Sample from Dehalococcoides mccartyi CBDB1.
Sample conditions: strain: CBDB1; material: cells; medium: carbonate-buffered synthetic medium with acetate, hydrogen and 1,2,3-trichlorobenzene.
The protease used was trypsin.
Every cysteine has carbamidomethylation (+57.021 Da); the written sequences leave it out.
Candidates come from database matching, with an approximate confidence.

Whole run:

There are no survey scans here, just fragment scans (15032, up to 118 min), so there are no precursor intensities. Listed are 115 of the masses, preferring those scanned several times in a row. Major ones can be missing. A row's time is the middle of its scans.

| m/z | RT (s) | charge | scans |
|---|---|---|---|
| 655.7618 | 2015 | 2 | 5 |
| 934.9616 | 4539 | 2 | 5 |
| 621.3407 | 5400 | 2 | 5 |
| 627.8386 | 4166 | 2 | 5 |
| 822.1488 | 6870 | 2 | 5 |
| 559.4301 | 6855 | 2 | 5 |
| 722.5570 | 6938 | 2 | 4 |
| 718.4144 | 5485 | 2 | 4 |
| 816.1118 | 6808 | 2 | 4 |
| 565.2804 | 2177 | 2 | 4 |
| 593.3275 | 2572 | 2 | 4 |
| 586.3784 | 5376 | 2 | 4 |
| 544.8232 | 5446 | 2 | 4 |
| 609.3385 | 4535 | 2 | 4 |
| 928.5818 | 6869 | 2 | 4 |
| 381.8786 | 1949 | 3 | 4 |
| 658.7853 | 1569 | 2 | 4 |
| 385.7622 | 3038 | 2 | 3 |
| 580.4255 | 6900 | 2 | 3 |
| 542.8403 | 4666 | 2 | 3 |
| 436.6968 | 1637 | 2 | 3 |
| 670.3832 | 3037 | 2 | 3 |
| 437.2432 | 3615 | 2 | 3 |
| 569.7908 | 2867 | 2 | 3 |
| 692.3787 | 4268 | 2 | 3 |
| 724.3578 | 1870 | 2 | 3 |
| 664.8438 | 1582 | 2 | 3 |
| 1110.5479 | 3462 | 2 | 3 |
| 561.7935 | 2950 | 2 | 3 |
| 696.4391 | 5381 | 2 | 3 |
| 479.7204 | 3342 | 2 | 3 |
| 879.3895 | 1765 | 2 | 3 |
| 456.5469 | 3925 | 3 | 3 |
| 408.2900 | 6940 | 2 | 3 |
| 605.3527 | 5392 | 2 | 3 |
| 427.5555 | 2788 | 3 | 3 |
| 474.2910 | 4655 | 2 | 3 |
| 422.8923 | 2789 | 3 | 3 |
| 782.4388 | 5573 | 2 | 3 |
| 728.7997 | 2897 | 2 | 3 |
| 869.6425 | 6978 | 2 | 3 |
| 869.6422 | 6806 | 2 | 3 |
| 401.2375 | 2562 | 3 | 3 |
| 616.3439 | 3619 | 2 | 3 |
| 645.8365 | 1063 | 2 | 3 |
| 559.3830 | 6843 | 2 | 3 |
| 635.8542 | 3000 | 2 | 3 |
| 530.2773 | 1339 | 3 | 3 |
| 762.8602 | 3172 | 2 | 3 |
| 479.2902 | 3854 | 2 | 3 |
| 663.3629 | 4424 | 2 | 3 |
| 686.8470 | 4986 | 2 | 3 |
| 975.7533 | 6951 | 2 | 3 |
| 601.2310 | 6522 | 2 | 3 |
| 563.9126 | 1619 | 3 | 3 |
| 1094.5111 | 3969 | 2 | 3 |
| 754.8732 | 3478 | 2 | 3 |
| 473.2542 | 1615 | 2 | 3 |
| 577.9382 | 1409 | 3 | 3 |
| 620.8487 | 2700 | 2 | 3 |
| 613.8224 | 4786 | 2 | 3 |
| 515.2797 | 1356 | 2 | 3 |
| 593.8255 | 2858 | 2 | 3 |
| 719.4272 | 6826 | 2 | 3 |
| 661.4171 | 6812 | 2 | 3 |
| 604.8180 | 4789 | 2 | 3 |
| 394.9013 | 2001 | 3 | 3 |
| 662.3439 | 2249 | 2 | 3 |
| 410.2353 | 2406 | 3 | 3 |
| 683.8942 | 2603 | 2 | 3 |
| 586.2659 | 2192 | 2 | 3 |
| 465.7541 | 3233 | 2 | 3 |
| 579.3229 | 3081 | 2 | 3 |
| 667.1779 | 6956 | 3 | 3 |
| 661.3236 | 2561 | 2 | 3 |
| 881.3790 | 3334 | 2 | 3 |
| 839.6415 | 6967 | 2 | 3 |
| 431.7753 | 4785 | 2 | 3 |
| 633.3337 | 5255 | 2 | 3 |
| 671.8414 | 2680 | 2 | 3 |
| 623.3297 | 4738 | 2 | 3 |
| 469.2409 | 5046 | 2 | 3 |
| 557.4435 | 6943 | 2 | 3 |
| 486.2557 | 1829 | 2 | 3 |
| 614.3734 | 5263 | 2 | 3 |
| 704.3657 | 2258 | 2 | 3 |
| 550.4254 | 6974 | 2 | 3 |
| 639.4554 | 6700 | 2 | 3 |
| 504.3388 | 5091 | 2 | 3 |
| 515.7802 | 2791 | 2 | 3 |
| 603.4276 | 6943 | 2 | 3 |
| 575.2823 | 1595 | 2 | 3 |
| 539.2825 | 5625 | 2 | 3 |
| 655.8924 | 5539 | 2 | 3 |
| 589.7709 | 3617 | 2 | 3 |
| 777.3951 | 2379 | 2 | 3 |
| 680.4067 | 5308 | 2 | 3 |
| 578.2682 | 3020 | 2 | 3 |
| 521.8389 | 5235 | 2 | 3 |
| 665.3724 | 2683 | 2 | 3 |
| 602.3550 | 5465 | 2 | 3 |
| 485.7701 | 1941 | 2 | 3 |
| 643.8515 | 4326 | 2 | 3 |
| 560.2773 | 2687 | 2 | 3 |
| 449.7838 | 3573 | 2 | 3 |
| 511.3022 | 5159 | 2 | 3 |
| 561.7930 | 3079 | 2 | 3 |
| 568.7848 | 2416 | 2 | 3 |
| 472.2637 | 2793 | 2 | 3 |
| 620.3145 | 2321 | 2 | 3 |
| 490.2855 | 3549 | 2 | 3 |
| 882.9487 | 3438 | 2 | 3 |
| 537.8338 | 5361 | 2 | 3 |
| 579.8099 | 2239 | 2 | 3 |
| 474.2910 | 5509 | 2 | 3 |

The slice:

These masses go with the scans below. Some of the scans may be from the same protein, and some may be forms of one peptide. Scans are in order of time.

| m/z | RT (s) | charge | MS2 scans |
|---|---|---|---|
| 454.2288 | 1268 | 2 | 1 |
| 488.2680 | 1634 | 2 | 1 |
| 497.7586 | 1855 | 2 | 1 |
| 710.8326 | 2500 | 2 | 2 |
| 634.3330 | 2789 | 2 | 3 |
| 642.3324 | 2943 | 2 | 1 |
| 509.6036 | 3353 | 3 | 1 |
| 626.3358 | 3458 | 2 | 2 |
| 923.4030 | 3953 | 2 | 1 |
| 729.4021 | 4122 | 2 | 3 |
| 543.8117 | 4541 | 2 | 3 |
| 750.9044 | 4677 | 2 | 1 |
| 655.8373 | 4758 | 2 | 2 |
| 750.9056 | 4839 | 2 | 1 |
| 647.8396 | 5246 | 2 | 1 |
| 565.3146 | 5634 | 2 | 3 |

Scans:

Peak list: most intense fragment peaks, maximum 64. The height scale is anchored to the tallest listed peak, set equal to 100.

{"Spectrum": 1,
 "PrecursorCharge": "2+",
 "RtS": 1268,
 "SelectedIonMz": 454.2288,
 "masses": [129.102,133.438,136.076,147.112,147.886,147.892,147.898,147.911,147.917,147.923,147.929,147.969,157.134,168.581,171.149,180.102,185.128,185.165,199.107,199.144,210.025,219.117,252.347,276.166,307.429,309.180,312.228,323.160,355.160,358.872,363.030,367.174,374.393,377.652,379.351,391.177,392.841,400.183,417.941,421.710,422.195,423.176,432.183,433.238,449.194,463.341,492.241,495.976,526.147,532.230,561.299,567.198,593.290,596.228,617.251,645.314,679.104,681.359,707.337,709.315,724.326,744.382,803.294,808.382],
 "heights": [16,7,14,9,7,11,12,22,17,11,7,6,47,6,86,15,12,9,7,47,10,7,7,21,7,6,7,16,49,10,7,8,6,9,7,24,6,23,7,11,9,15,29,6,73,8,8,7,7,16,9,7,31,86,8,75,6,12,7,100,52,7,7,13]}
Likeliest peptide: VVIM[+15.9949]GCGR
Assignment confidence: probable
Other candidates: none
Protein: Potassium uptake protein (cbdbA33, A0A916P380)
Peak identities: {"y6": 709.315, "y5": 596.228, "a2": 171.149, "y6-CH4SO": 645.314, "y4": 449.194, "y6²⁺": 355.160, "b2": 199.144, "y5-CH4SO": 532.230, "y6-CH4SO²⁺": 323.160, "y7": 808.382, "b3": 312.228, "y7-CH4SO": 744.382}

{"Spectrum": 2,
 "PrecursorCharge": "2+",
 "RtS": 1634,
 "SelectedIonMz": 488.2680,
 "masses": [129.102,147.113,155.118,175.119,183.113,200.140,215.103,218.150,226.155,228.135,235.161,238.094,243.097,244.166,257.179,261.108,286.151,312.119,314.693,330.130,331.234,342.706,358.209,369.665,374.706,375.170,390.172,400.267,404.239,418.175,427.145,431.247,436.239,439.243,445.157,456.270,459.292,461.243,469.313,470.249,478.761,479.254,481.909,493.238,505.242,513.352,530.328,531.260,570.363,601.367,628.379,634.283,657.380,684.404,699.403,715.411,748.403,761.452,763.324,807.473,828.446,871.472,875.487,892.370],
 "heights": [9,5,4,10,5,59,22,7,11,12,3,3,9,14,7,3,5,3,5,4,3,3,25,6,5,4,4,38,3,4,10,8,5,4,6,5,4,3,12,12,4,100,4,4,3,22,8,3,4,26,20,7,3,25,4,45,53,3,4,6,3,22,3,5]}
Likeliest peptide: NIM[+15.9949]AAQIAK
Assignment confidence: confident
Other candidates: none
Protein: Potassium uptake protein (cbdbA33, A0A916P380)
Peak identities: {"a2": 200.140, "y7": 748.403, "y6": 601.367, "y7-CH4SO": 684.404, "b2": 228.135, "y1-H2O": 129.102, "y5": 530.328, "y8²⁺": 431.247, "y2": 218.150, "y1": 147.113, "p-CH4SO²⁺": 456.270, "y7²⁺": 374.706, "y4": 459.292, "b3": 375.170, "int(M[+15.9949]AAQ)": 418.175, "y3": 331.234, "y7-CH4SO²⁺": 342.706}
Another precursor seems to contribute: KNDFEEETPKPK, 3+, precursor 487.91. Ions: y2 244.166, y4 469.313, b4 505.242, y5 570.363, b5 634.283, y6 699.403, b6 763.324, y7 828.446, b7 892.370

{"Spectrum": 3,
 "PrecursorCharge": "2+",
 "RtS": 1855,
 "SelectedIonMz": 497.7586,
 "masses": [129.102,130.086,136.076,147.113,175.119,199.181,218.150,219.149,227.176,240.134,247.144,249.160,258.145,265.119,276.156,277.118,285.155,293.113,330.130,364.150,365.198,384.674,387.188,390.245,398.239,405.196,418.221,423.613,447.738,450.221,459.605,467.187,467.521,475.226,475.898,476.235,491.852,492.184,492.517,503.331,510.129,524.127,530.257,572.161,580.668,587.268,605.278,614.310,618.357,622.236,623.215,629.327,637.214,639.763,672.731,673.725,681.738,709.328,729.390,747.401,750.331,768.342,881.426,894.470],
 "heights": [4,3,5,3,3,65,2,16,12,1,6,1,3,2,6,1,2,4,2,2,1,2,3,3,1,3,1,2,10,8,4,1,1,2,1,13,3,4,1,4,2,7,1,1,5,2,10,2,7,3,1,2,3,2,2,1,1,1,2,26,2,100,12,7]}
Likeliest peptide: LIYEAEEK
Assignment confidence: confident
Other candidates: none
Protein: Twitching mobility protein (pilT, A0A916NVR1)
Peak identities: {"y6": 768.342, "a2": 199.181, "y4": 476.235, "y7": 881.426, "b2": 227.176, "y5": 605.278, "y2": 276.156, "imm. Y": 136.076, "y1-H2O": 129.102, "int(YE)": 293.113, "y1": 147.113, "y1-NH3": 130.086, "y2-H2O": 258.145, "y3-H2O": 387.188, "y3": 405.196, "int(YEA)": 364.150, "int(EAE)": 330.130, "y6-H2O": 750.331, "y6²⁺": 384.674, "y5-H2O": 587.268, "int(YE-CO)": 265.119}

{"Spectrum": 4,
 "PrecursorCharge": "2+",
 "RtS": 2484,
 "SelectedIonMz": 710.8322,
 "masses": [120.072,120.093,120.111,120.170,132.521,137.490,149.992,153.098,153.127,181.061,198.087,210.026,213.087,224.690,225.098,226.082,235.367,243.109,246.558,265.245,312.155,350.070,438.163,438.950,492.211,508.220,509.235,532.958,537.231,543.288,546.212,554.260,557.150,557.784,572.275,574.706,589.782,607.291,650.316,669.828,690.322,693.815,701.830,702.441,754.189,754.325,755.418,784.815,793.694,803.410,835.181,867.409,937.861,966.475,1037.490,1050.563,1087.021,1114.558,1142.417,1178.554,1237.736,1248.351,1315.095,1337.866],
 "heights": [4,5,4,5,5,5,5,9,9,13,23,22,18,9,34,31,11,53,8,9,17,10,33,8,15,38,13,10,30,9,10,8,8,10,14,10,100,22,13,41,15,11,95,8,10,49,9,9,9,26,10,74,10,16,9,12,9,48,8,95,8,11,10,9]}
Likeliest peptide: QNPDVIM[+15.9949]VGEM[+15.9949]R
Assignment confidence: confident
Other candidates: none
Protein: Twitching mobility protein (pilT, A0A916NVR1)
Peak identities: {"y10²⁺": 589.782, "y10": 1178.554, "p-H2O²⁺": 701.830, "y7": 867.409, "b2": 243.109, "y6": 754.325, "y10-CH4SO": 1114.558, "y4": 508.220, "b2-H2O": 225.098, "b4-NH3": 438.163, "b2-NH3": 226.082, "b5-NH3": 537.231, "y7-CH4SO": 803.410, "y5": 607.291, "int(PD)": 213.087, "int(PDV)": 312.155, "y8": 966.475, "y6-CH4SO": 690.322, "int(PDVIM[+15.9949])": 572.275, "b6-NH3": 650.316, "y10-CH4SO²⁺": 557.784, "y5-CH4SO": 543.288, "b5": 554.260}

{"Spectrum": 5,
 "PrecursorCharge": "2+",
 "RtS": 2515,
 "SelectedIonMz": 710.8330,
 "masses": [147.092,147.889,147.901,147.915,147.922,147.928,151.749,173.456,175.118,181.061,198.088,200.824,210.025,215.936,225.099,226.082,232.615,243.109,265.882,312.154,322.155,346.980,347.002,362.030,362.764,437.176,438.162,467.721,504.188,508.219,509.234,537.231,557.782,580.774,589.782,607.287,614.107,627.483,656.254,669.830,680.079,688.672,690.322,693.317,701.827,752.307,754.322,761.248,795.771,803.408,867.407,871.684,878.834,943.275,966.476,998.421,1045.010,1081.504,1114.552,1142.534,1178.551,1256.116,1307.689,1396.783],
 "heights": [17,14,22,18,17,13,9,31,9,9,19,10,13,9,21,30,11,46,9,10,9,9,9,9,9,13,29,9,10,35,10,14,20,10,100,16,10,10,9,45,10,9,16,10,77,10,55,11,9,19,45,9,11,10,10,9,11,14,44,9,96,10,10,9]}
The same precursor as scan 4. Recurring here: scan 4's b2, y4, y5, y6, y7, y8, y10 and y10²⁺.
Likeliest peptide: QNPDVIM[+15.9949]VGEM[+15.9949]R
Assignment confidence: confident
Other candidates: none
Protein: Twitching mobility protein (pilT, A0A916NVR1)
Peak identities: {"y10²⁺": 589.782, "y10": 1178.551, "p-H2O²⁺": 701.827, "y6": 754.322, "b2": 243.109, "y7": 867.407, "y10-CH4SO": 1114.552, "y4": 508.219, "b2-NH3": 226.082, "b4-NH3": 438.162, "b2-H2O": 225.099, "y10-CH4SO²⁺": 557.782, "y7-CH4SO": 803.408, "y6-CH4SO": 690.322, "y5": 607.287, "b5-NH3": 537.231, "y9": 1081.504, "b4-H2O": 437.176, "int(PDV)": 312.154, "y8": 966.476, "y10-H2O²⁺": 580.774, "y1": 175.118, "y2": 322.155}

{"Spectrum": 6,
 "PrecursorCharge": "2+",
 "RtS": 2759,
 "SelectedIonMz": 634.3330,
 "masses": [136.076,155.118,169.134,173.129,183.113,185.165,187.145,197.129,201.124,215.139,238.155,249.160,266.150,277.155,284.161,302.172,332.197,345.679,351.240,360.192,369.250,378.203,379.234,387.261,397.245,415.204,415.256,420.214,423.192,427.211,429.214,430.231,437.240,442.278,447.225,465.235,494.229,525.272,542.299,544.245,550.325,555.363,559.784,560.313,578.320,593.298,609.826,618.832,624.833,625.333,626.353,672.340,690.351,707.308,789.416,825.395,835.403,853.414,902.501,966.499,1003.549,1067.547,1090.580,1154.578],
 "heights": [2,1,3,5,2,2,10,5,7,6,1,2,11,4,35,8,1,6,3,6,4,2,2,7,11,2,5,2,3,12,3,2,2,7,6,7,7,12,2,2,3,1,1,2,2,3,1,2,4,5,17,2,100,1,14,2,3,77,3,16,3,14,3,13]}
Likeliest peptide: ISTIYPVAM[+15.9949]EK
Assignment confidence: confident
Other candidates: none
Protein: Elongation factor Tu (tuf, Q3ZXX3)
Peak identities: {"y6": 690.351, "y7": 853.414, "b3-H2O": 284.161, "y6-CH4SO": 626.353, "y8": 966.499, "y7-CH4SO": 789.416, "y9": 1067.547, "y10": 1154.578, "y9-H2O²⁺": 525.272, "y7²⁺": 427.211, "b4-H2O": 397.245, "int(TI-CO)": 187.145, "b3": 302.172, "a4": 387.261, "int(STIY)": 465.235, "y4": 494.229, "b2": 201.124, "y6²⁺": 345.679, "int(YPV)": 360.192, "int(TI)": 215.139, "int(PV)": 197.129, "a2": 173.129, "b4": 415.256, "p-H2O²⁺": 625.333, "int(IY)": 277.155, "int(PV-CO)": 169.134, "y8-CH4SO": 902.501, "y5": 593.298, "y3": 423.192, "y7-H2O": 835.403, "a5": 550.325, "y9-CH4SO": 1003.549, "y10-CH4SO": 1090.580, "int(IY-CO)": 249.160, "b2-H2O": 183.113, "int(PVAM[+15.9949]E)": 544.245, "int(TIY)": 378.203, "b5-H2O": 560.313, "y6-H2O": 672.340, "imm. Y": 136.076, "b5": 578.320, "y4-CH4SO": 430.231, "int(PVAM[+15.9949])": 415.204}

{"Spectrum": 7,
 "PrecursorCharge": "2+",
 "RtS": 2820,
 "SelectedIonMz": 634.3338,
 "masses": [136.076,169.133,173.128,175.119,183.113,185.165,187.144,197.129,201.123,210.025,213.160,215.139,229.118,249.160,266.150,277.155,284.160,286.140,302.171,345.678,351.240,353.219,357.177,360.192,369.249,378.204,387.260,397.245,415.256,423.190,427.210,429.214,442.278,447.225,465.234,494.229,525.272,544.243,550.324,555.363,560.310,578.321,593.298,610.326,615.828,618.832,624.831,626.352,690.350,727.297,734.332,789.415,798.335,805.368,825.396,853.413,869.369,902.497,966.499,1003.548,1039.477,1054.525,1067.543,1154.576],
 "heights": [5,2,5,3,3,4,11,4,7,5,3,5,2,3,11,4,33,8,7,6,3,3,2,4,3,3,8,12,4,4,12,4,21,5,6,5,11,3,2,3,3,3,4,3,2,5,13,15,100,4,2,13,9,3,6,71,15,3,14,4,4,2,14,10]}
Same precursor as scan 6. Recurring here: scan 6's y5, y6, y6²⁺, y7, y7²⁺, y8, y9 and y10.
Likeliest peptide: ISTIYPVAM[+15.9949]EK
Assignment confidence: confident
Other candidates: none
Protein: Elongation factor Tu (tuf, Q3ZXX3)
Peak identities: {"y6": 690.350, "y7": 853.413, "b3-H2O": 284.160, "y6-CH4SO": 626.352, "y9": 1067.543, "y8": 966.499, "y7-CH4SO": 789.415, "b4-H2O": 397.245, "y7²⁺": 427.210, "y9-H2O²⁺": 525.272, "int(TI-CO)": 187.144, "y10": 1154.576, "a4": 387.260, "b2": 201.123, "b3": 302.171, "int(STIY)": 465.234, "y6²⁺": 345.678, "a2": 173.128, "y4": 494.229, "int(TI)": 215.139, "imm. Y": 136.076, "y3": 423.190, "y5": 593.298, "int(PV)": 197.129, "b4": 415.256, "int(YPV)": 360.192, "y9-CH4SO": 1003.548, "int(IY)": 277.155, "y8-CH4SO": 902.497, "int(IY-CO)": 249.160, "b5": 578.321, "b2-H2O": 183.113, "int(PVAM[+15.9949]E)": 544.243, "b5-H2O": 560.310, "int(TIY)": 378.204, "a5": 550.324, "int(PV-CO)": 169.133}

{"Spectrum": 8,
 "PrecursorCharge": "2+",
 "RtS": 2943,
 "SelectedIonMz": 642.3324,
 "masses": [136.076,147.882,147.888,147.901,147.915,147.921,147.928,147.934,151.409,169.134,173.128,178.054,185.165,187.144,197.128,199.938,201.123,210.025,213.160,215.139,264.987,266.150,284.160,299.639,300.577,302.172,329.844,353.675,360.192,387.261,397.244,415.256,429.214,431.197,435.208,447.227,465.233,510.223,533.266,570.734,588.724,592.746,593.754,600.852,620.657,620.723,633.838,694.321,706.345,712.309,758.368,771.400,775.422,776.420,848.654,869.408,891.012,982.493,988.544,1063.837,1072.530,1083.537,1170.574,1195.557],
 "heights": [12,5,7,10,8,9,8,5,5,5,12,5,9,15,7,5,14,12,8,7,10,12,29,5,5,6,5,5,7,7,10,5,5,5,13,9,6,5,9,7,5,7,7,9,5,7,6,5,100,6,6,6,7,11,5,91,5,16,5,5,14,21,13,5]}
Relative to scan 7, the neutral mass is about 16.00 Da heavier. Shared peaks include scan 7's b2, b3 and b4. Moved by the same mass, divided by the ion's charge: scan 7's y4 to 510.223, y6 to 706.345, y6²⁺ to 353.675, y7 to 869.408, y7²⁺ to 435.208.
Likeliest peptide: ISTIYPVAM[+31.9898]EK
Assignment confidence: probable
Other candidates: none
Protein: Elongation factor Tu (tuf, Q3ZXX3)
Peak identities: {"y6": 706.345, "y7": 869.408, "b3-H2O": 284.160, "y9": 1083.537, "y8": 982.493, "int(TI-CO)": 187.144, "b2": 201.123, "y7²⁺": 435.208, "y10": 1170.574, "imm. Y": 136.076, "a2": 173.128, "b4-H2O": 397.244, "y9-H2O²⁺": 533.266, "int(TI)": 215.139, "int(PV)": 197.128, "a4": 387.261, "int(YPV)": 360.192, "int(STIY)": 465.233, "b3": 302.172, "int(PVAM[+31.9898])": 431.197, "y4": 510.223, "b4": 415.256, "int(PV-CO)": 169.134, "y6²⁺": 353.675}

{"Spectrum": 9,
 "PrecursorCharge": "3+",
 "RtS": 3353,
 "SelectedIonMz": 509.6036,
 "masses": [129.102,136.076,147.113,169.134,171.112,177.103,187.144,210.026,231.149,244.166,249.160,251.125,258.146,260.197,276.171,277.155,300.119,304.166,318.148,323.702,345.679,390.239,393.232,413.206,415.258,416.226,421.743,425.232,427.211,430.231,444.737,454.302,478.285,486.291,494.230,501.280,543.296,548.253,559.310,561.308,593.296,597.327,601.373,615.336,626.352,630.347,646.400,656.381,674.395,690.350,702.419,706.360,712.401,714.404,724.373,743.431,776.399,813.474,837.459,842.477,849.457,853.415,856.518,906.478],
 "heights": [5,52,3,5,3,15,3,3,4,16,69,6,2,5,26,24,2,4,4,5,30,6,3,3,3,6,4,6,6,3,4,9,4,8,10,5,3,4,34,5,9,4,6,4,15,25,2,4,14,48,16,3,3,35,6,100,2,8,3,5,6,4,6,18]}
Against scan 7, the neutral mass is about 259.14 Da heavier. The peaks in common include that scan's y4, y5, y6, y6²⁺, y7 and y7²⁺. Moved by the same mass: that scan's b3 to 561.308 (b5 here), b4 to 674.395 (b6 here), b5 to 837.459 (b7 here).
Likeliest peptide: MKISTIYPVAM[+15.9949]EK
Assignment confidence: confident
Other candidates: none
Protein: Elongation factor Tu (tuf, Q3ZXX3)
Peak identities: {"imm. Y": 136.076, "y6": 690.350, "y6²⁺": 345.679, "y6-CH4SO": 626.352, "b6": 674.395, "y4": 494.230, "y5": 593.296, "y7²⁺": 427.211, "y1-H2O": 129.102, "b5": 561.308, "b6-H2O": 656.381, "y7": 853.415, "y1": 147.113, "b7": 837.459, "int(ISTI)": 415.258, "y4-CH4SO": 430.231, "b5-H2O": 543.296, "a6": 646.400, "y2-H2O": 258.146}
Another precursor seems to contribute: LGM[+15.9949]TFPLPK, 2+, precursor 510.28. Ions: b2 171.112, y2 244.166, b3 318.148, y4 454.302, y5 601.373, y6 702.419, b7 776.399, y7 849.457, y8 906.478

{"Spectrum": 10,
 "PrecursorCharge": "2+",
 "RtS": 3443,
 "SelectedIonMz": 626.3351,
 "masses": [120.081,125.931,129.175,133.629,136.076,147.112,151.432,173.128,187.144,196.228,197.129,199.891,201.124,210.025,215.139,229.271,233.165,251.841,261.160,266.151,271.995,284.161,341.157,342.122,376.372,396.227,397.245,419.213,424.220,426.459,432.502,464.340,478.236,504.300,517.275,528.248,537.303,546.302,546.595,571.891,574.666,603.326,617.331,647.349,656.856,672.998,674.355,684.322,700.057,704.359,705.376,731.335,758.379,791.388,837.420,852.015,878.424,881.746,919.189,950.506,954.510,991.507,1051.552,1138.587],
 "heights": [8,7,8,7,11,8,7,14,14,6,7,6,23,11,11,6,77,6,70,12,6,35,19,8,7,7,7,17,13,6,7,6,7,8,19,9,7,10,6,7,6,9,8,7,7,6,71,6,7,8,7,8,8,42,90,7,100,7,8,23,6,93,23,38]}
Compared with scan 6, the neutral mass is about 16.00 Da lighter. Recurring here: that scan's b2. Shifted by that mass, divided by the ion's charge: scan 6's y4 to 478.236, y6 to 674.355, y7 to 837.420, y7²⁺ to 419.213, y8 to 950.506.
Likeliest peptide: ISTIYPVAMEK
Assignment confidence: confident
Other candidates: none
Protein: Elongation factor Tu (tuf, Q3ZXX3)
Peak identities: {"y7": 837.420, "y6": 674.355, "y10": 1138.587, "b3-H2O": 284.161, "y8": 950.506, "y9": 1051.552, "b2": 201.124, "y9-H2O²⁺": 517.275, "y7²⁺": 419.213, "a2": 173.128, "imm. Y": 136.076, "int(PVAME)": 528.248, "p-H2O²⁺": 617.331, "y1": 147.112, "y4": 478.236, "b4-H2O": 397.245}

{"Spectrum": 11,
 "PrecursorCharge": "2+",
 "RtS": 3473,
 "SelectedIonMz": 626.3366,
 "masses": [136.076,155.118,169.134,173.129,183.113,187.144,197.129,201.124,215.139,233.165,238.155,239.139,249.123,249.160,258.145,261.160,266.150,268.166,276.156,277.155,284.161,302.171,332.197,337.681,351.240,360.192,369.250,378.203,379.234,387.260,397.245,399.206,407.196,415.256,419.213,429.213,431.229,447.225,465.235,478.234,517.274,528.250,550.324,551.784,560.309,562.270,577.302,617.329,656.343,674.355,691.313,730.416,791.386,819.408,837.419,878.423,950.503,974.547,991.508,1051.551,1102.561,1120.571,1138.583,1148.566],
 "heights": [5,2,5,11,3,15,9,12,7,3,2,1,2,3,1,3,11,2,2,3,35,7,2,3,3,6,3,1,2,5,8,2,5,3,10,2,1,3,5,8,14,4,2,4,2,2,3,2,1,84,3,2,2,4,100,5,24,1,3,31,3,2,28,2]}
The same precursor as scan 10. The peaks in common include that scan's b2, y4, y6, y7, y7²⁺, y8, y9 and y10.
Likeliest peptide: ISTIYPVAMEK
Assignment confidence: confident
Other candidates: none
Protein: Elongation factor Tu (tuf, Q3ZXX3)
Peak identities: {"y7": 837.419, "y6": 674.355, "b3-H2O": 284.161, "y9": 1051.551, "y10": 1138.583, "y8": 950.503, "int(TI-CO)": 187.144, "y9-H2O²⁺": 517.274, "b2": 201.124, "a2": 173.129, "y7²⁺": 419.213, "int(PV)": 197.129, "y4": 478.234, "b4-H2O": 397.245, "int(TI)": 215.139, "b3": 302.171, "int(YPV)": 360.192, "a4": 387.260, "int(PV-CO)": 169.134, "int(STIY)": 465.235, "y3": 407.196, "imm. Y": 136.076, "y7-H2O": 819.408, "int(PVAME)": 528.250, "y6²⁺": 337.681, "int(IY)": 277.155, "int(IY-CO)": 249.160, "y5": 577.302, "b2-H2O": 183.113, "b4": 415.256, "y10-H2O": 1120.571, "int(PVA)": 268.166, "int(PVAM)": 399.206, "y2": 276.156, "p-H2O²⁺": 617.329, "b5-H2O": 560.309, "y2-H2O": 258.145, "int(TIY)": 378.203, "int(YPVA)": 431.229, "y6-H2O": 656.343}

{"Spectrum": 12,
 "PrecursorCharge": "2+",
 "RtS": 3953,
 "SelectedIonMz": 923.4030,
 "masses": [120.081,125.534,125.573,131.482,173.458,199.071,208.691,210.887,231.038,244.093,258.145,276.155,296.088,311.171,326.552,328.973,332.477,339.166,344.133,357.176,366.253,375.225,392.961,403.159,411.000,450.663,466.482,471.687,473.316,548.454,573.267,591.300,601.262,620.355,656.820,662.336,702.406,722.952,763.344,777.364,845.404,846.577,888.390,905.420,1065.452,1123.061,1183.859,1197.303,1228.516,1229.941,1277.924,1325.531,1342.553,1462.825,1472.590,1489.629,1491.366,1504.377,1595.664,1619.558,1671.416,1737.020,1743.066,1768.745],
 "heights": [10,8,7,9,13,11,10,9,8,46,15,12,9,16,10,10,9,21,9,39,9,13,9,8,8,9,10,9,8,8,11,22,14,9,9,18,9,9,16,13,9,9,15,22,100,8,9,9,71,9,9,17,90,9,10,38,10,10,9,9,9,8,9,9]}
Likeliest peptide: ENLFNYCQDASEVEK
Assignment confidence: confident
Other candidates: none
Protein: Twitching mobility protein (pilT, A0A916NVR1)
Peak identities: {"y9": 1065.452, "y10": 1228.516, "b2": 244.093, "b3": 357.176, "y12": 1489.629, "y5": 591.300, "y8": 905.420, "b3-H2O": 339.166, "y6": 662.336, "b6-H2O": 763.344, "y8-NH3": 888.390, "y2-H2O": 258.145, "b5-NH3": 601.262, "y3": 375.225, "y7": 777.364, "y2": 276.155, "imm. F": 120.081, "y12-NH3": 1472.590}

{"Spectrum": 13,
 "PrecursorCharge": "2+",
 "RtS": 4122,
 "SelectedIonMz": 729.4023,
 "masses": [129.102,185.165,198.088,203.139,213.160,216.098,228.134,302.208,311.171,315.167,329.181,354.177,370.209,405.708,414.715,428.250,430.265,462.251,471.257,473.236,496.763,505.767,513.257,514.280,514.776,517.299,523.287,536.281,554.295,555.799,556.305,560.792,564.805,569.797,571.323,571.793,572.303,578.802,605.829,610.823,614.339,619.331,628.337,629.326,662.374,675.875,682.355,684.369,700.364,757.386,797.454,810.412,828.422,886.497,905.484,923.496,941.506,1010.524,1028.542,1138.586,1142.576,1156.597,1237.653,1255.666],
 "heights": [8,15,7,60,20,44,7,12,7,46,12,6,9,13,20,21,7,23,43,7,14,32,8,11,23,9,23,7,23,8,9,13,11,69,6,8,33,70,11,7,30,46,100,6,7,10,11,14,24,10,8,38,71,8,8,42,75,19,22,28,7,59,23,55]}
Likeliest peptide: EGGKTVGAGAISQVLA
Assignment confidence: confident
Other candidates: none
Protein: Elongation factor Tu (tuf, Q3ZXX3)
Peak identities: {"b14²⁺": 628.337, "b11": 941.506, "b10": 828.422, "b13²⁺": 578.802, "b13-H2O²⁺": 569.797, "y2": 203.139, "b13": 1156.597, "b14": 1255.666, "b14-H2O²⁺": 619.331, "int(SQV)": 315.167, "a3": 216.098, "b11²⁺": 471.257, "b11-H2O": 923.496, "b10-H2O": 810.412, "b6": 572.303, "b12-H2O²⁺": 505.767, "b13-H2O": 1138.586, "b8": 700.364, "b6-H2O": 554.295, "b14-H2O": 1237.653, "b12²⁺": 514.776, "b11-H2O²⁺": 462.251, "b12": 1028.542, "int(ISQV)": 428.250, "b10²⁺": 414.715, "int(VL)": 213.160, "b12-H2O": 1010.524, "int(VL-CO)": 185.165, "b10-H2O²⁺": 405.708, "int(ISQ)": 329.181, "y3": 302.208, "b8-H2O": 682.355, "b15-H2O²⁺": 675.875, "b9": 757.386, "y5": 517.299, "y10": 886.497, "y4": 430.265, "int(ISQ-H2O)": 311.171, "b5": 473.236, "int(QV)": 228.134, "b7": 629.326, "b4-H2O": 354.177}

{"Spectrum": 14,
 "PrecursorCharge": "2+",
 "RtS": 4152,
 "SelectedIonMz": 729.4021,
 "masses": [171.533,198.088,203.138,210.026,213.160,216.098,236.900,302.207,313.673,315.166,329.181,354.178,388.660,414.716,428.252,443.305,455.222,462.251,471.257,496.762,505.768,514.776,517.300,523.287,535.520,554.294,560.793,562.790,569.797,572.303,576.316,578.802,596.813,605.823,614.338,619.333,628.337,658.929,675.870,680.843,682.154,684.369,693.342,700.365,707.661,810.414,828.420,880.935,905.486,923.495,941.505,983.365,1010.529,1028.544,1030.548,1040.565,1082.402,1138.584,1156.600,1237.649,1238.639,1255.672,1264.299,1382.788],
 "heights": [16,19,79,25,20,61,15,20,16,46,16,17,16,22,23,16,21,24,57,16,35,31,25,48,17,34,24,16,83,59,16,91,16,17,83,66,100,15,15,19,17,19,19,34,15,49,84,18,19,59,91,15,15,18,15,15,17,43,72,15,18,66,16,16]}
Same precursor as scan 13. Shared peaks include that scan's b12²⁺, b13, b13²⁺, b14, b14²⁺, y2, y3 and y5.
Likeliest peptide: EGGKTVGAGAISQVLA
Assignment confidence: probable
Other candidates: none
Protein: Elongation factor Tu (tuf, Q3ZXX3)
Peak identities: {"b14²⁺": 628.337, "b11": 941.505, "b13²⁺": 578.802, "b10": 828.420, "b13-H2O²⁺": 569.797, "y2": 203.138, "b13": 1156.600, "b14": 1255.672, "b14-H2O²⁺": 619.333, "a3": 216.098, "b6": 572.303, "b11-H2O": 923.495, "b11²⁺": 471.257, "b10-H2O": 810.414, "int(SQV)": 315.166, "b13-H2O": 1138.584, "b12-H2O²⁺": 505.768, "b6-H2O": 554.294, "b8": 700.365, "b12²⁺": 514.776, "y5": 517.300, "b11-H2O²⁺": 462.251, "int(ISQV)": 428.252, "b10²⁺": 414.716, "b5-H2O": 455.222, "y3": 302.207, "int(VL)": 213.160, "b12": 1028.544, "b14-NH3": 1238.639, "b4-H2O": 354.178, "int(ISQ)": 329.181, "b15-H2O²⁺": 675.870, "b12-H2O": 1010.529, "b14-H2O": 1237.649}

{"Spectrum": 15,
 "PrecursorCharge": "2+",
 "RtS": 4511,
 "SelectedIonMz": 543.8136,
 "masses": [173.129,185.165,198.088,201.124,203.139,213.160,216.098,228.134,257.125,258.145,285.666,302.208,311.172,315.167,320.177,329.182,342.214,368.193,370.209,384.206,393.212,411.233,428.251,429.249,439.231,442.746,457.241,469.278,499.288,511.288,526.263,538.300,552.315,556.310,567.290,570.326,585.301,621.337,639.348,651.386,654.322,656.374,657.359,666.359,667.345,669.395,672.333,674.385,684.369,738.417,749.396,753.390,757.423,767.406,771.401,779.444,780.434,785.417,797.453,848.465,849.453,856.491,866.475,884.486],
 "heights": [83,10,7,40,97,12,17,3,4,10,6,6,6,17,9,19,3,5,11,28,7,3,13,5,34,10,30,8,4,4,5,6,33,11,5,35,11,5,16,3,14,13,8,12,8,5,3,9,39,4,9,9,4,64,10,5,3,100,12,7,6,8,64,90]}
Relative to scan 14, the neutral mass is about 371.18 Da lighter. Recurring here: scan 14's y2 and y3. Shifted by that mass: that scan's b6 to 201.124 (b2 here), b8 to 329.182 (b4 here), b10 to 457.241 (b6 here), b11 to 570.326 (b7 here), b12 to 657.359 (b8 here).
Likeliest peptide: TVGAGAISQVLA
Assignment confidence: confident
Other candidates: none
Protein: Elongation factor Tu (tuf, Q3ZXX3)
Peak identities: {"b9": 785.417, "y2": 203.139, "b10": 884.486, "a2": 173.129, "b9-H2O": 767.406, "b10-H2O": 866.475, "b2": 201.124, "b7": 570.326, "b6-H2O": 439.231, "b7-H2O": 552.315, "b6": 457.241, "b4": 329.182, "int(SQV)": 315.167, "int(SQ)": 216.098, "b8-H2O": 639.348, "int(ISQV)": 428.251, "int(VL)": 213.160, "b3": 258.145, "int(VL-CO)": 185.165, "b8": 657.359, "a10": 856.491, "int(SQ-H2O)": 198.088, "y3": 302.208, "b4-H2O": 311.172, "a6": 429.249, "b5-H2O": 368.193, "int(GAGA)": 257.125, "a9": 757.423, "y5-H2O": 499.288, "int(QV)": 228.134}

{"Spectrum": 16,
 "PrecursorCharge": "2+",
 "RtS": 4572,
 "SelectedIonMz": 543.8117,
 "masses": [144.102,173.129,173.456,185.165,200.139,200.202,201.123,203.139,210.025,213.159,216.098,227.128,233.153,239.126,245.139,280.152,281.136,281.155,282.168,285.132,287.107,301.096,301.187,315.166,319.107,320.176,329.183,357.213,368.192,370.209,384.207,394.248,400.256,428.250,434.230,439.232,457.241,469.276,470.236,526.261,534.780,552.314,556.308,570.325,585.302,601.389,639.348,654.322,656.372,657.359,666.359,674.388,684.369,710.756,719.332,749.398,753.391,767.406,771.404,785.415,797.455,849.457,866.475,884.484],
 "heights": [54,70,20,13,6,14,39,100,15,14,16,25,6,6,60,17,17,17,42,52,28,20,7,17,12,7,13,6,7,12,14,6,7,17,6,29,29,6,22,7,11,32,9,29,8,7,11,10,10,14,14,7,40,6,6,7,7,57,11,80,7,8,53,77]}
The same precursor as scan 15. Recurring here: scan 15's b2, b4, b6, b7, b8, b9, b10 and y2.
Likeliest peptide: TVGAGAISQVLA
Assignment confidence: confident
Other candidates: none
Protein: Elongation factor Tu (tuf, Q3ZXX3)
Peak identities: {"y2": 203.139, "b9": 785.415, "b10": 884.484, "a2": 173.129, "b9-H2O": 767.406, "b10-H2O": 866.475, "b2": 201.123, "b7-H2O": 552.314, "b6-H2O": 439.232, "b7": 570.325, "b6": 457.241, "int(SQV)": 315.166, "int(ISQV)": 428.250, "int(SQ)": 216.098, "b8": 657.359, "int(VL)": 213.159, "int(VL-CO)": 185.165, "b4": 329.183, "b8-H2O": 639.348, "a4": 301.187, "b5-H2O": 368.192}

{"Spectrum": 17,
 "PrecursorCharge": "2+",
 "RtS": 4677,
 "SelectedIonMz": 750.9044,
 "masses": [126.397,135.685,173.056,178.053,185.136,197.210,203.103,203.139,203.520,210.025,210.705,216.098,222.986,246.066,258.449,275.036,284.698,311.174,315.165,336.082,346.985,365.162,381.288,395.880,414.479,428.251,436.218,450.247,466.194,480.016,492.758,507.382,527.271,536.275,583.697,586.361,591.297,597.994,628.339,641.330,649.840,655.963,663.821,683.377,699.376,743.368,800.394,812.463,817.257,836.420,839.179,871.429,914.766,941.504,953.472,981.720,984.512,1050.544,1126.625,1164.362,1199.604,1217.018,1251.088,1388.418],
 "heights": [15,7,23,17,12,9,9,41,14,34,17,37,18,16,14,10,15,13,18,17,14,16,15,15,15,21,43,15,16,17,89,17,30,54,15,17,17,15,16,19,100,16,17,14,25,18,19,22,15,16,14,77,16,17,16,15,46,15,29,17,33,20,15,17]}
Compared with scan 13, this peptide measures about 43.00 Da heavier. Recurring here: scan 13's y2. Moved by the same mass, divided by the ion's charge: that scan's b8 to 743.368, b9 to 800.394, b10 to 871.429, b10²⁺ to 436.218, b11 to 984.512.
Likeliest peptide: [+43.0058]-EGGKTVGAGAISQVLA
Assignment confidence: likely
Other candidates: none
Protein: Elongation factor Tu (tuf, Q3ZXX3), if the peptide is right
Peak identities: {"b14²⁺": 649.840, "b11²⁺": 492.758, "b10": 871.429, "b12²⁺": 536.275, "b11": 984.512, "b10²⁺": 436.218, "y2": 203.139, "int(SQ)": 216.098, "b13": 1199.604, "b12-H2O²⁺": 527.271, "b1": 173.056, "int(ISQV)": 428.251, "b14-NH3²⁺": 641.330, "b9": 800.394, "b8": 743.368, "int(SQV)": 315.165, "b13-H2O²⁺": 591.297}

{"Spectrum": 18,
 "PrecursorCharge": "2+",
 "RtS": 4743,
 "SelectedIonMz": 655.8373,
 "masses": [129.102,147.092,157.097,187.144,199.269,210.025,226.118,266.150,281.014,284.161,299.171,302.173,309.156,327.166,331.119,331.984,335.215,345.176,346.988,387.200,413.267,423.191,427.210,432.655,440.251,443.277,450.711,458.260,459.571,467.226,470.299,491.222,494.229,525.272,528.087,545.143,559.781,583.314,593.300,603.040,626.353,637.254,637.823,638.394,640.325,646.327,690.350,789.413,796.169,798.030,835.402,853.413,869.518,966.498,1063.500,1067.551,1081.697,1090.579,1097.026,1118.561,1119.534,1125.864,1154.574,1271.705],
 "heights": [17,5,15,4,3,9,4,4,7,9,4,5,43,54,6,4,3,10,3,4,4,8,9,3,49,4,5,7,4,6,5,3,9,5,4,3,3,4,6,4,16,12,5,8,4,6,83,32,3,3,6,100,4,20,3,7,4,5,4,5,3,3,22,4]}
Against scan 7, the neutral mass is about 43.01 Da heavier. The peaks in common include that scan's y4, y5, y6, y7, y7²⁺, y8, y9 and y10. Moved by the same mass: that scan's b3 to 345.176, b4 to 458.260.
Likeliest peptide: [+43.0058]-ISTIYPVAM[+15.9949]EK
Assignment confidence: probable
Other candidates: none
Protein: Elongation factor Tu (tuf, Q3ZXX3)
Peak identities: {"y7": 853.413, "y6": 690.350, "b3-H2O": 327.166, "b4-H2O": 440.251, "y7-CH4SO": 789.413, "y10": 1154.574, "y8": 966.498, "a1": 129.102, "y6-CH4SO": 626.353, "b1": 157.097, "b3": 345.176, "y4": 494.229, "y7²⁺": 427.210, "int(STI-H2O)": 284.161, "y3": 423.191, "b4": 458.260, "y9": 1067.551, "y7-H2O": 835.402, "y5": 593.300, "y10-CH4SO": 1090.579, "y9-H2O²⁺": 525.272, "int(STI)": 302.173, "b2-H2O": 226.118}

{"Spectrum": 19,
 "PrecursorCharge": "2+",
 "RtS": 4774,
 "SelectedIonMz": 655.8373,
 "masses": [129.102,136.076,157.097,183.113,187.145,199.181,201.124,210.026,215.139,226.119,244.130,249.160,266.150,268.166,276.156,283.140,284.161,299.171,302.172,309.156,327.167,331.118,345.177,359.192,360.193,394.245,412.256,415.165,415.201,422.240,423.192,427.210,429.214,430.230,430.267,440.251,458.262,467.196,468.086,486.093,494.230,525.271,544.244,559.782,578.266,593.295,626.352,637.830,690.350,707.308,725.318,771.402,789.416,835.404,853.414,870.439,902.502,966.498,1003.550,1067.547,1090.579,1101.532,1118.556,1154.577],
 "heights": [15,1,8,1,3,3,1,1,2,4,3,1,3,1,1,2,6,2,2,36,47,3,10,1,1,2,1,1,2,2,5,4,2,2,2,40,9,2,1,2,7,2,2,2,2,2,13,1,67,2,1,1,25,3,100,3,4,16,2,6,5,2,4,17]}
The same precursor as scan 18. Shared peaks include that scan's y4, y5, y6, y7, y7²⁺, y8, y9 and y10.
Likeliest peptide: [+43.0058]-ISTIYPVAM[+15.9949]EK
Assignment confidence: probable
Other candidates: none
Protein: Elongation factor Tu (tuf, Q3ZXX3)
Peak identities: {"y7": 853.414, "y6": 690.350, "b3-H2O": 327.167, "b4-H2O": 440.251, "y7-CH4SO": 789.416, "y10": 1154.577, "y8": 966.498, "a1": 129.102, "y6-CH4SO": 626.352, "b3": 345.177, "b4": 458.262, "b1": 157.097, "y4": 494.230, "y9": 1067.547, "int(STI-H2O)": 284.161, "y10-CH4SO": 1090.579, "y3": 423.192, "b2-H2O": 226.119, "y7²⁺": 427.210, "y8-CH4SO": 902.502, "int(TI-CO)": 187.145, "y7-H2O": 835.404, "b2": 244.130, "y9-H2O²⁺": 525.271, "y5": 593.295, "int(PVAM[+15.9949]E)": 544.244, "y4-CH4SO": 430.230, "y9-CH4SO": 1003.550, "int(STI)": 302.172, "a4": 430.267, "int(TI)": 215.139, "int(PVAM[+15.9949])": 415.201, "int(YPV)": 360.193, "int(PVA)": 268.166, "y3-CH4SO": 359.192, "imm. Y": 136.076, "y2": 276.156}

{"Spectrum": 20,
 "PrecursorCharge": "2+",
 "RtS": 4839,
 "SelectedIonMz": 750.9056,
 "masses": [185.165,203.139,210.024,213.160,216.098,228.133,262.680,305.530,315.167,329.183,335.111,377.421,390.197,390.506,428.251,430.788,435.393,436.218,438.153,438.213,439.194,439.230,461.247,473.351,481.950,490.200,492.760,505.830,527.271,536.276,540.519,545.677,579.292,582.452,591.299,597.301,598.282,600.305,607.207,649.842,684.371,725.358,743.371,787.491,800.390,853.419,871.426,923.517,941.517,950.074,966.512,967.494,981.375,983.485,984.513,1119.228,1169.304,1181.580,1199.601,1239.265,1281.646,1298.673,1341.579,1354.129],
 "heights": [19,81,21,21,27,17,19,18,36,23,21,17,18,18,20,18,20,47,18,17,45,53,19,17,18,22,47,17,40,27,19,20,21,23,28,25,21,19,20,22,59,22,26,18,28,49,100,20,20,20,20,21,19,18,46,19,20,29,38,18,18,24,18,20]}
Likeliest peptide: no peptide assigned

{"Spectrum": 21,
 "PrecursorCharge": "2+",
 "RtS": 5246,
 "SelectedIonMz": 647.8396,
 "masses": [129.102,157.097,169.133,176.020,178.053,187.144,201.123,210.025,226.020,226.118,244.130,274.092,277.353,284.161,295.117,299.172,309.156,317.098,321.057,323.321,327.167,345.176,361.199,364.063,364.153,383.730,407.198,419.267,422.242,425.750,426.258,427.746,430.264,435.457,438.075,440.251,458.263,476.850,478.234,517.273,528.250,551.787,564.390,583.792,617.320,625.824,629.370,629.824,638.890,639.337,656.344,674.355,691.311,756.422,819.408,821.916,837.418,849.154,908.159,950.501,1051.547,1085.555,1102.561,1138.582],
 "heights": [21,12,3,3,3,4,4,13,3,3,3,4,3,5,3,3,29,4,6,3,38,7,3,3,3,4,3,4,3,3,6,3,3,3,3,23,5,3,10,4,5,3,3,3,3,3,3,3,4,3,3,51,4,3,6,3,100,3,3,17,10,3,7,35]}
Compared with scan 18, the neutral mass is about 16.00 Da lighter. Recurring here: scan 18's b1, b3 and b4. Moved by the same mass: scan 18's y3 to 407.198, y4 to 478.234, y6 to 674.355, y7 to 837.418, y8 to 950.501.
Likeliest peptide: [+43.0058]-ISTIYPVAMEK
Assignment confidence: probable
Other candidates: none
Protein: Elongation factor Tu (tuf, Q3ZXX3)
Peak identities: {"y7": 837.418, "y6": 674.355, "b3-H2O": 327.167, "y10": 1138.582, "b4-H2O": 440.251, "a1": 129.102, "y8": 950.501, "b1": 157.097, "y9": 1051.547, "y4": 478.234, "b3": 345.176, "y7-H2O": 819.408, "int(PVAME)": 528.250, "b4": 458.263, "y9-H2O²⁺": 517.273, "b2-H2O": 226.118, "b2": 244.130, "a4": 430.264, "y6-H2O": 656.344, "y3": 407.198}

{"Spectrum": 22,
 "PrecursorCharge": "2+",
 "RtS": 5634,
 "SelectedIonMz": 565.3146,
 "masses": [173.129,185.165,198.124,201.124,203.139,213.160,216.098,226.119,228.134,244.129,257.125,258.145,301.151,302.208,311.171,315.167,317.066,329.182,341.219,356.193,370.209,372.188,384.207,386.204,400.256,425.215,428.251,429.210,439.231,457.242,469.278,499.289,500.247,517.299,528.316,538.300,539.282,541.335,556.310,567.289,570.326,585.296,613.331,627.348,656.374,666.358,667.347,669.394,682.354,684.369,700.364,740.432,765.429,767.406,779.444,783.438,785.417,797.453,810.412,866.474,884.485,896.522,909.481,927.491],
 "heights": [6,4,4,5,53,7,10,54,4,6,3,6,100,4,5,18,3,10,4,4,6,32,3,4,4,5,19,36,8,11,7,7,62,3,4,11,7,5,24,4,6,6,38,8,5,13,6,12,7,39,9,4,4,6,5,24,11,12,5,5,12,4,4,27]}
Relative to scan 15, the neutral mass is about 43.00 Da heavier. The peaks in common include scan 15's y2 and y3. Shifted by that mass: that scan's b2 to 244.129, b3 to 301.151, b4 to 372.188, b6 to 500.247, b7 to 613.331.
Likeliest peptide: [+43.0058]-TVGAGAISQVLA
Assignment confidence: probable
Other candidates: none
Protein: Elongation factor Tu (tuf, Q3ZXX3)
Peak identities: {"b3": 301.151, "b6": 500.247, "b2-H2O": 226.119, "y2": 203.139, "b7": 613.331, "b5": 429.210, "b4": 372.188, "b10": 927.491, "p-H2O²⁺": 556.310, "int(ISQV)": 428.251, "int(SQV)": 315.167, "int(SQ)": 216.098, "int(ISQ)": 329.182, "b8": 700.364, "b8-H2O": 682.354, "int(VL)": 213.160, "y5-H2O": 499.289, "int(IS-CO)": 173.129, "b2": 244.129, "int(IS)": 201.124, "b9-H2O": 810.412, "int(ISQ-H2O)": 311.171, "int(VL-CO)": 185.165, "b10-H2O": 909.481, "y8-H2O": 740.432, "int(QV)": 228.134, "int(QVL)": 341.219, "y3": 302.208, "int(GAGA)": 257.125, "y5": 517.299}

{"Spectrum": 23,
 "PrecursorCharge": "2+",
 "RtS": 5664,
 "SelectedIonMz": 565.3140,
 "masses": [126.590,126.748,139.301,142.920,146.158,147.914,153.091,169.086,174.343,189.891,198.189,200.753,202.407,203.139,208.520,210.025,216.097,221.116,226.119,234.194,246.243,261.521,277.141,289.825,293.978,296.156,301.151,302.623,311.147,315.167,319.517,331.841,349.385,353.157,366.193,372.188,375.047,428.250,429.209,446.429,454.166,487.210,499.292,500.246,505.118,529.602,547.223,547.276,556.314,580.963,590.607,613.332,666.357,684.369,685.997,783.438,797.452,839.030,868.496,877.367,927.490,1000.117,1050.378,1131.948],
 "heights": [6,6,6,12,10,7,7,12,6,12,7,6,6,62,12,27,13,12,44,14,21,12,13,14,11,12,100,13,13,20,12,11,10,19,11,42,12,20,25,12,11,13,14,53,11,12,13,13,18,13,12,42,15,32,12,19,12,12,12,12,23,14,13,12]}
Same precursor as scan 22. Shared peaks include that scan's b3, b4, b5, b6, b7, b10 and y2.
Likeliest peptide: [+43.0058]-TVGAGAISQVLA
Assignment confidence: probable
Other candidates: none
Protein: Elongation factor Tu (tuf, Q3ZXX3)
Peak identities: {"b3": 301.151, "y2": 203.139, "b6": 500.246, "b2-H2O": 226.119, "b4": 372.188, "b7": 613.332, "b5": 429.209, "b10": 927.490, "int(SQV)": 315.167, "int(ISQV)": 428.250, "p-H2O²⁺": 556.314, "y5-H2O": 499.292, "y10-H2O": 868.496}

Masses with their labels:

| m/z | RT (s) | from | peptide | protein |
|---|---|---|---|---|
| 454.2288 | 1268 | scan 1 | VVIM[+15.9949]GCGR | cbdbA33 |
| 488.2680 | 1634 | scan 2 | NIM[+15.9949]AAQIAK | cbdbA33 |
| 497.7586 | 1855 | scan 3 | LIYEAEEK | pilT |
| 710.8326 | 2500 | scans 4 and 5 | QNPDVIM[+15.9949]VGEM[+15.9949]R | pilT |
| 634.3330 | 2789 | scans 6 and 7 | ISTIYPVAM[+15.9949]EK | tuf |
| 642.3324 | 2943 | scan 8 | ISTIYPVAM[+31.9898]EK | tuf |
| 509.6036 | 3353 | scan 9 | MKISTIYPVAM[+15.9949]EK | tuf |
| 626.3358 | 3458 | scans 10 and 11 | ISTIYPVAMEK | tuf |
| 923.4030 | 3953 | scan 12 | ENLFNYCQDASEVEK | pilT |
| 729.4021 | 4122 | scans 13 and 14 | EGGKTVGAGAISQVLA | tuf |
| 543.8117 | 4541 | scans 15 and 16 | TVGAGAISQVLA | tuf |
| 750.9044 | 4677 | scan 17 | [+43.0058]-EGGKTVGAGAISQVLA (uncertain) | tuf, if the peptide is right |
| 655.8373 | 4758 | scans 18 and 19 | [+43.0058]-ISTIYPVAM[+15.9949]EK | tuf |
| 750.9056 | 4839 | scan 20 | unknown | - |
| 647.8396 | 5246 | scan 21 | [+43.0058]-ISTIYPVAMEK | tuf |
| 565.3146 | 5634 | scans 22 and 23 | [+43.0058]-TVGAGAISQVLA | tuf |

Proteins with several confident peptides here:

- Scans 1 and 2: 2 peptides of Potassium uptake protein (cbdbA33, A0A916P380). These scans cover residues 3-10 and 79-87 of its 134 residues.
- Scans 3, 4, 5 and 12: 3 peptides of Twitching mobility protein (pilT, A0A916NVR1). These scans cover residues 6-13, 196-207 and 334-348 of its 371 residues.
- Scans 6, 7, 8, 9, 10, 11, 13, 14, 15, 16, 18, 19, 21, 22 and 23: 4 peptides of Elongation factor Tu (tuf, Q3ZXX3). These scans cover residues 365-377 and 385-400 of its 400 residues. Scan 17 may belong here too.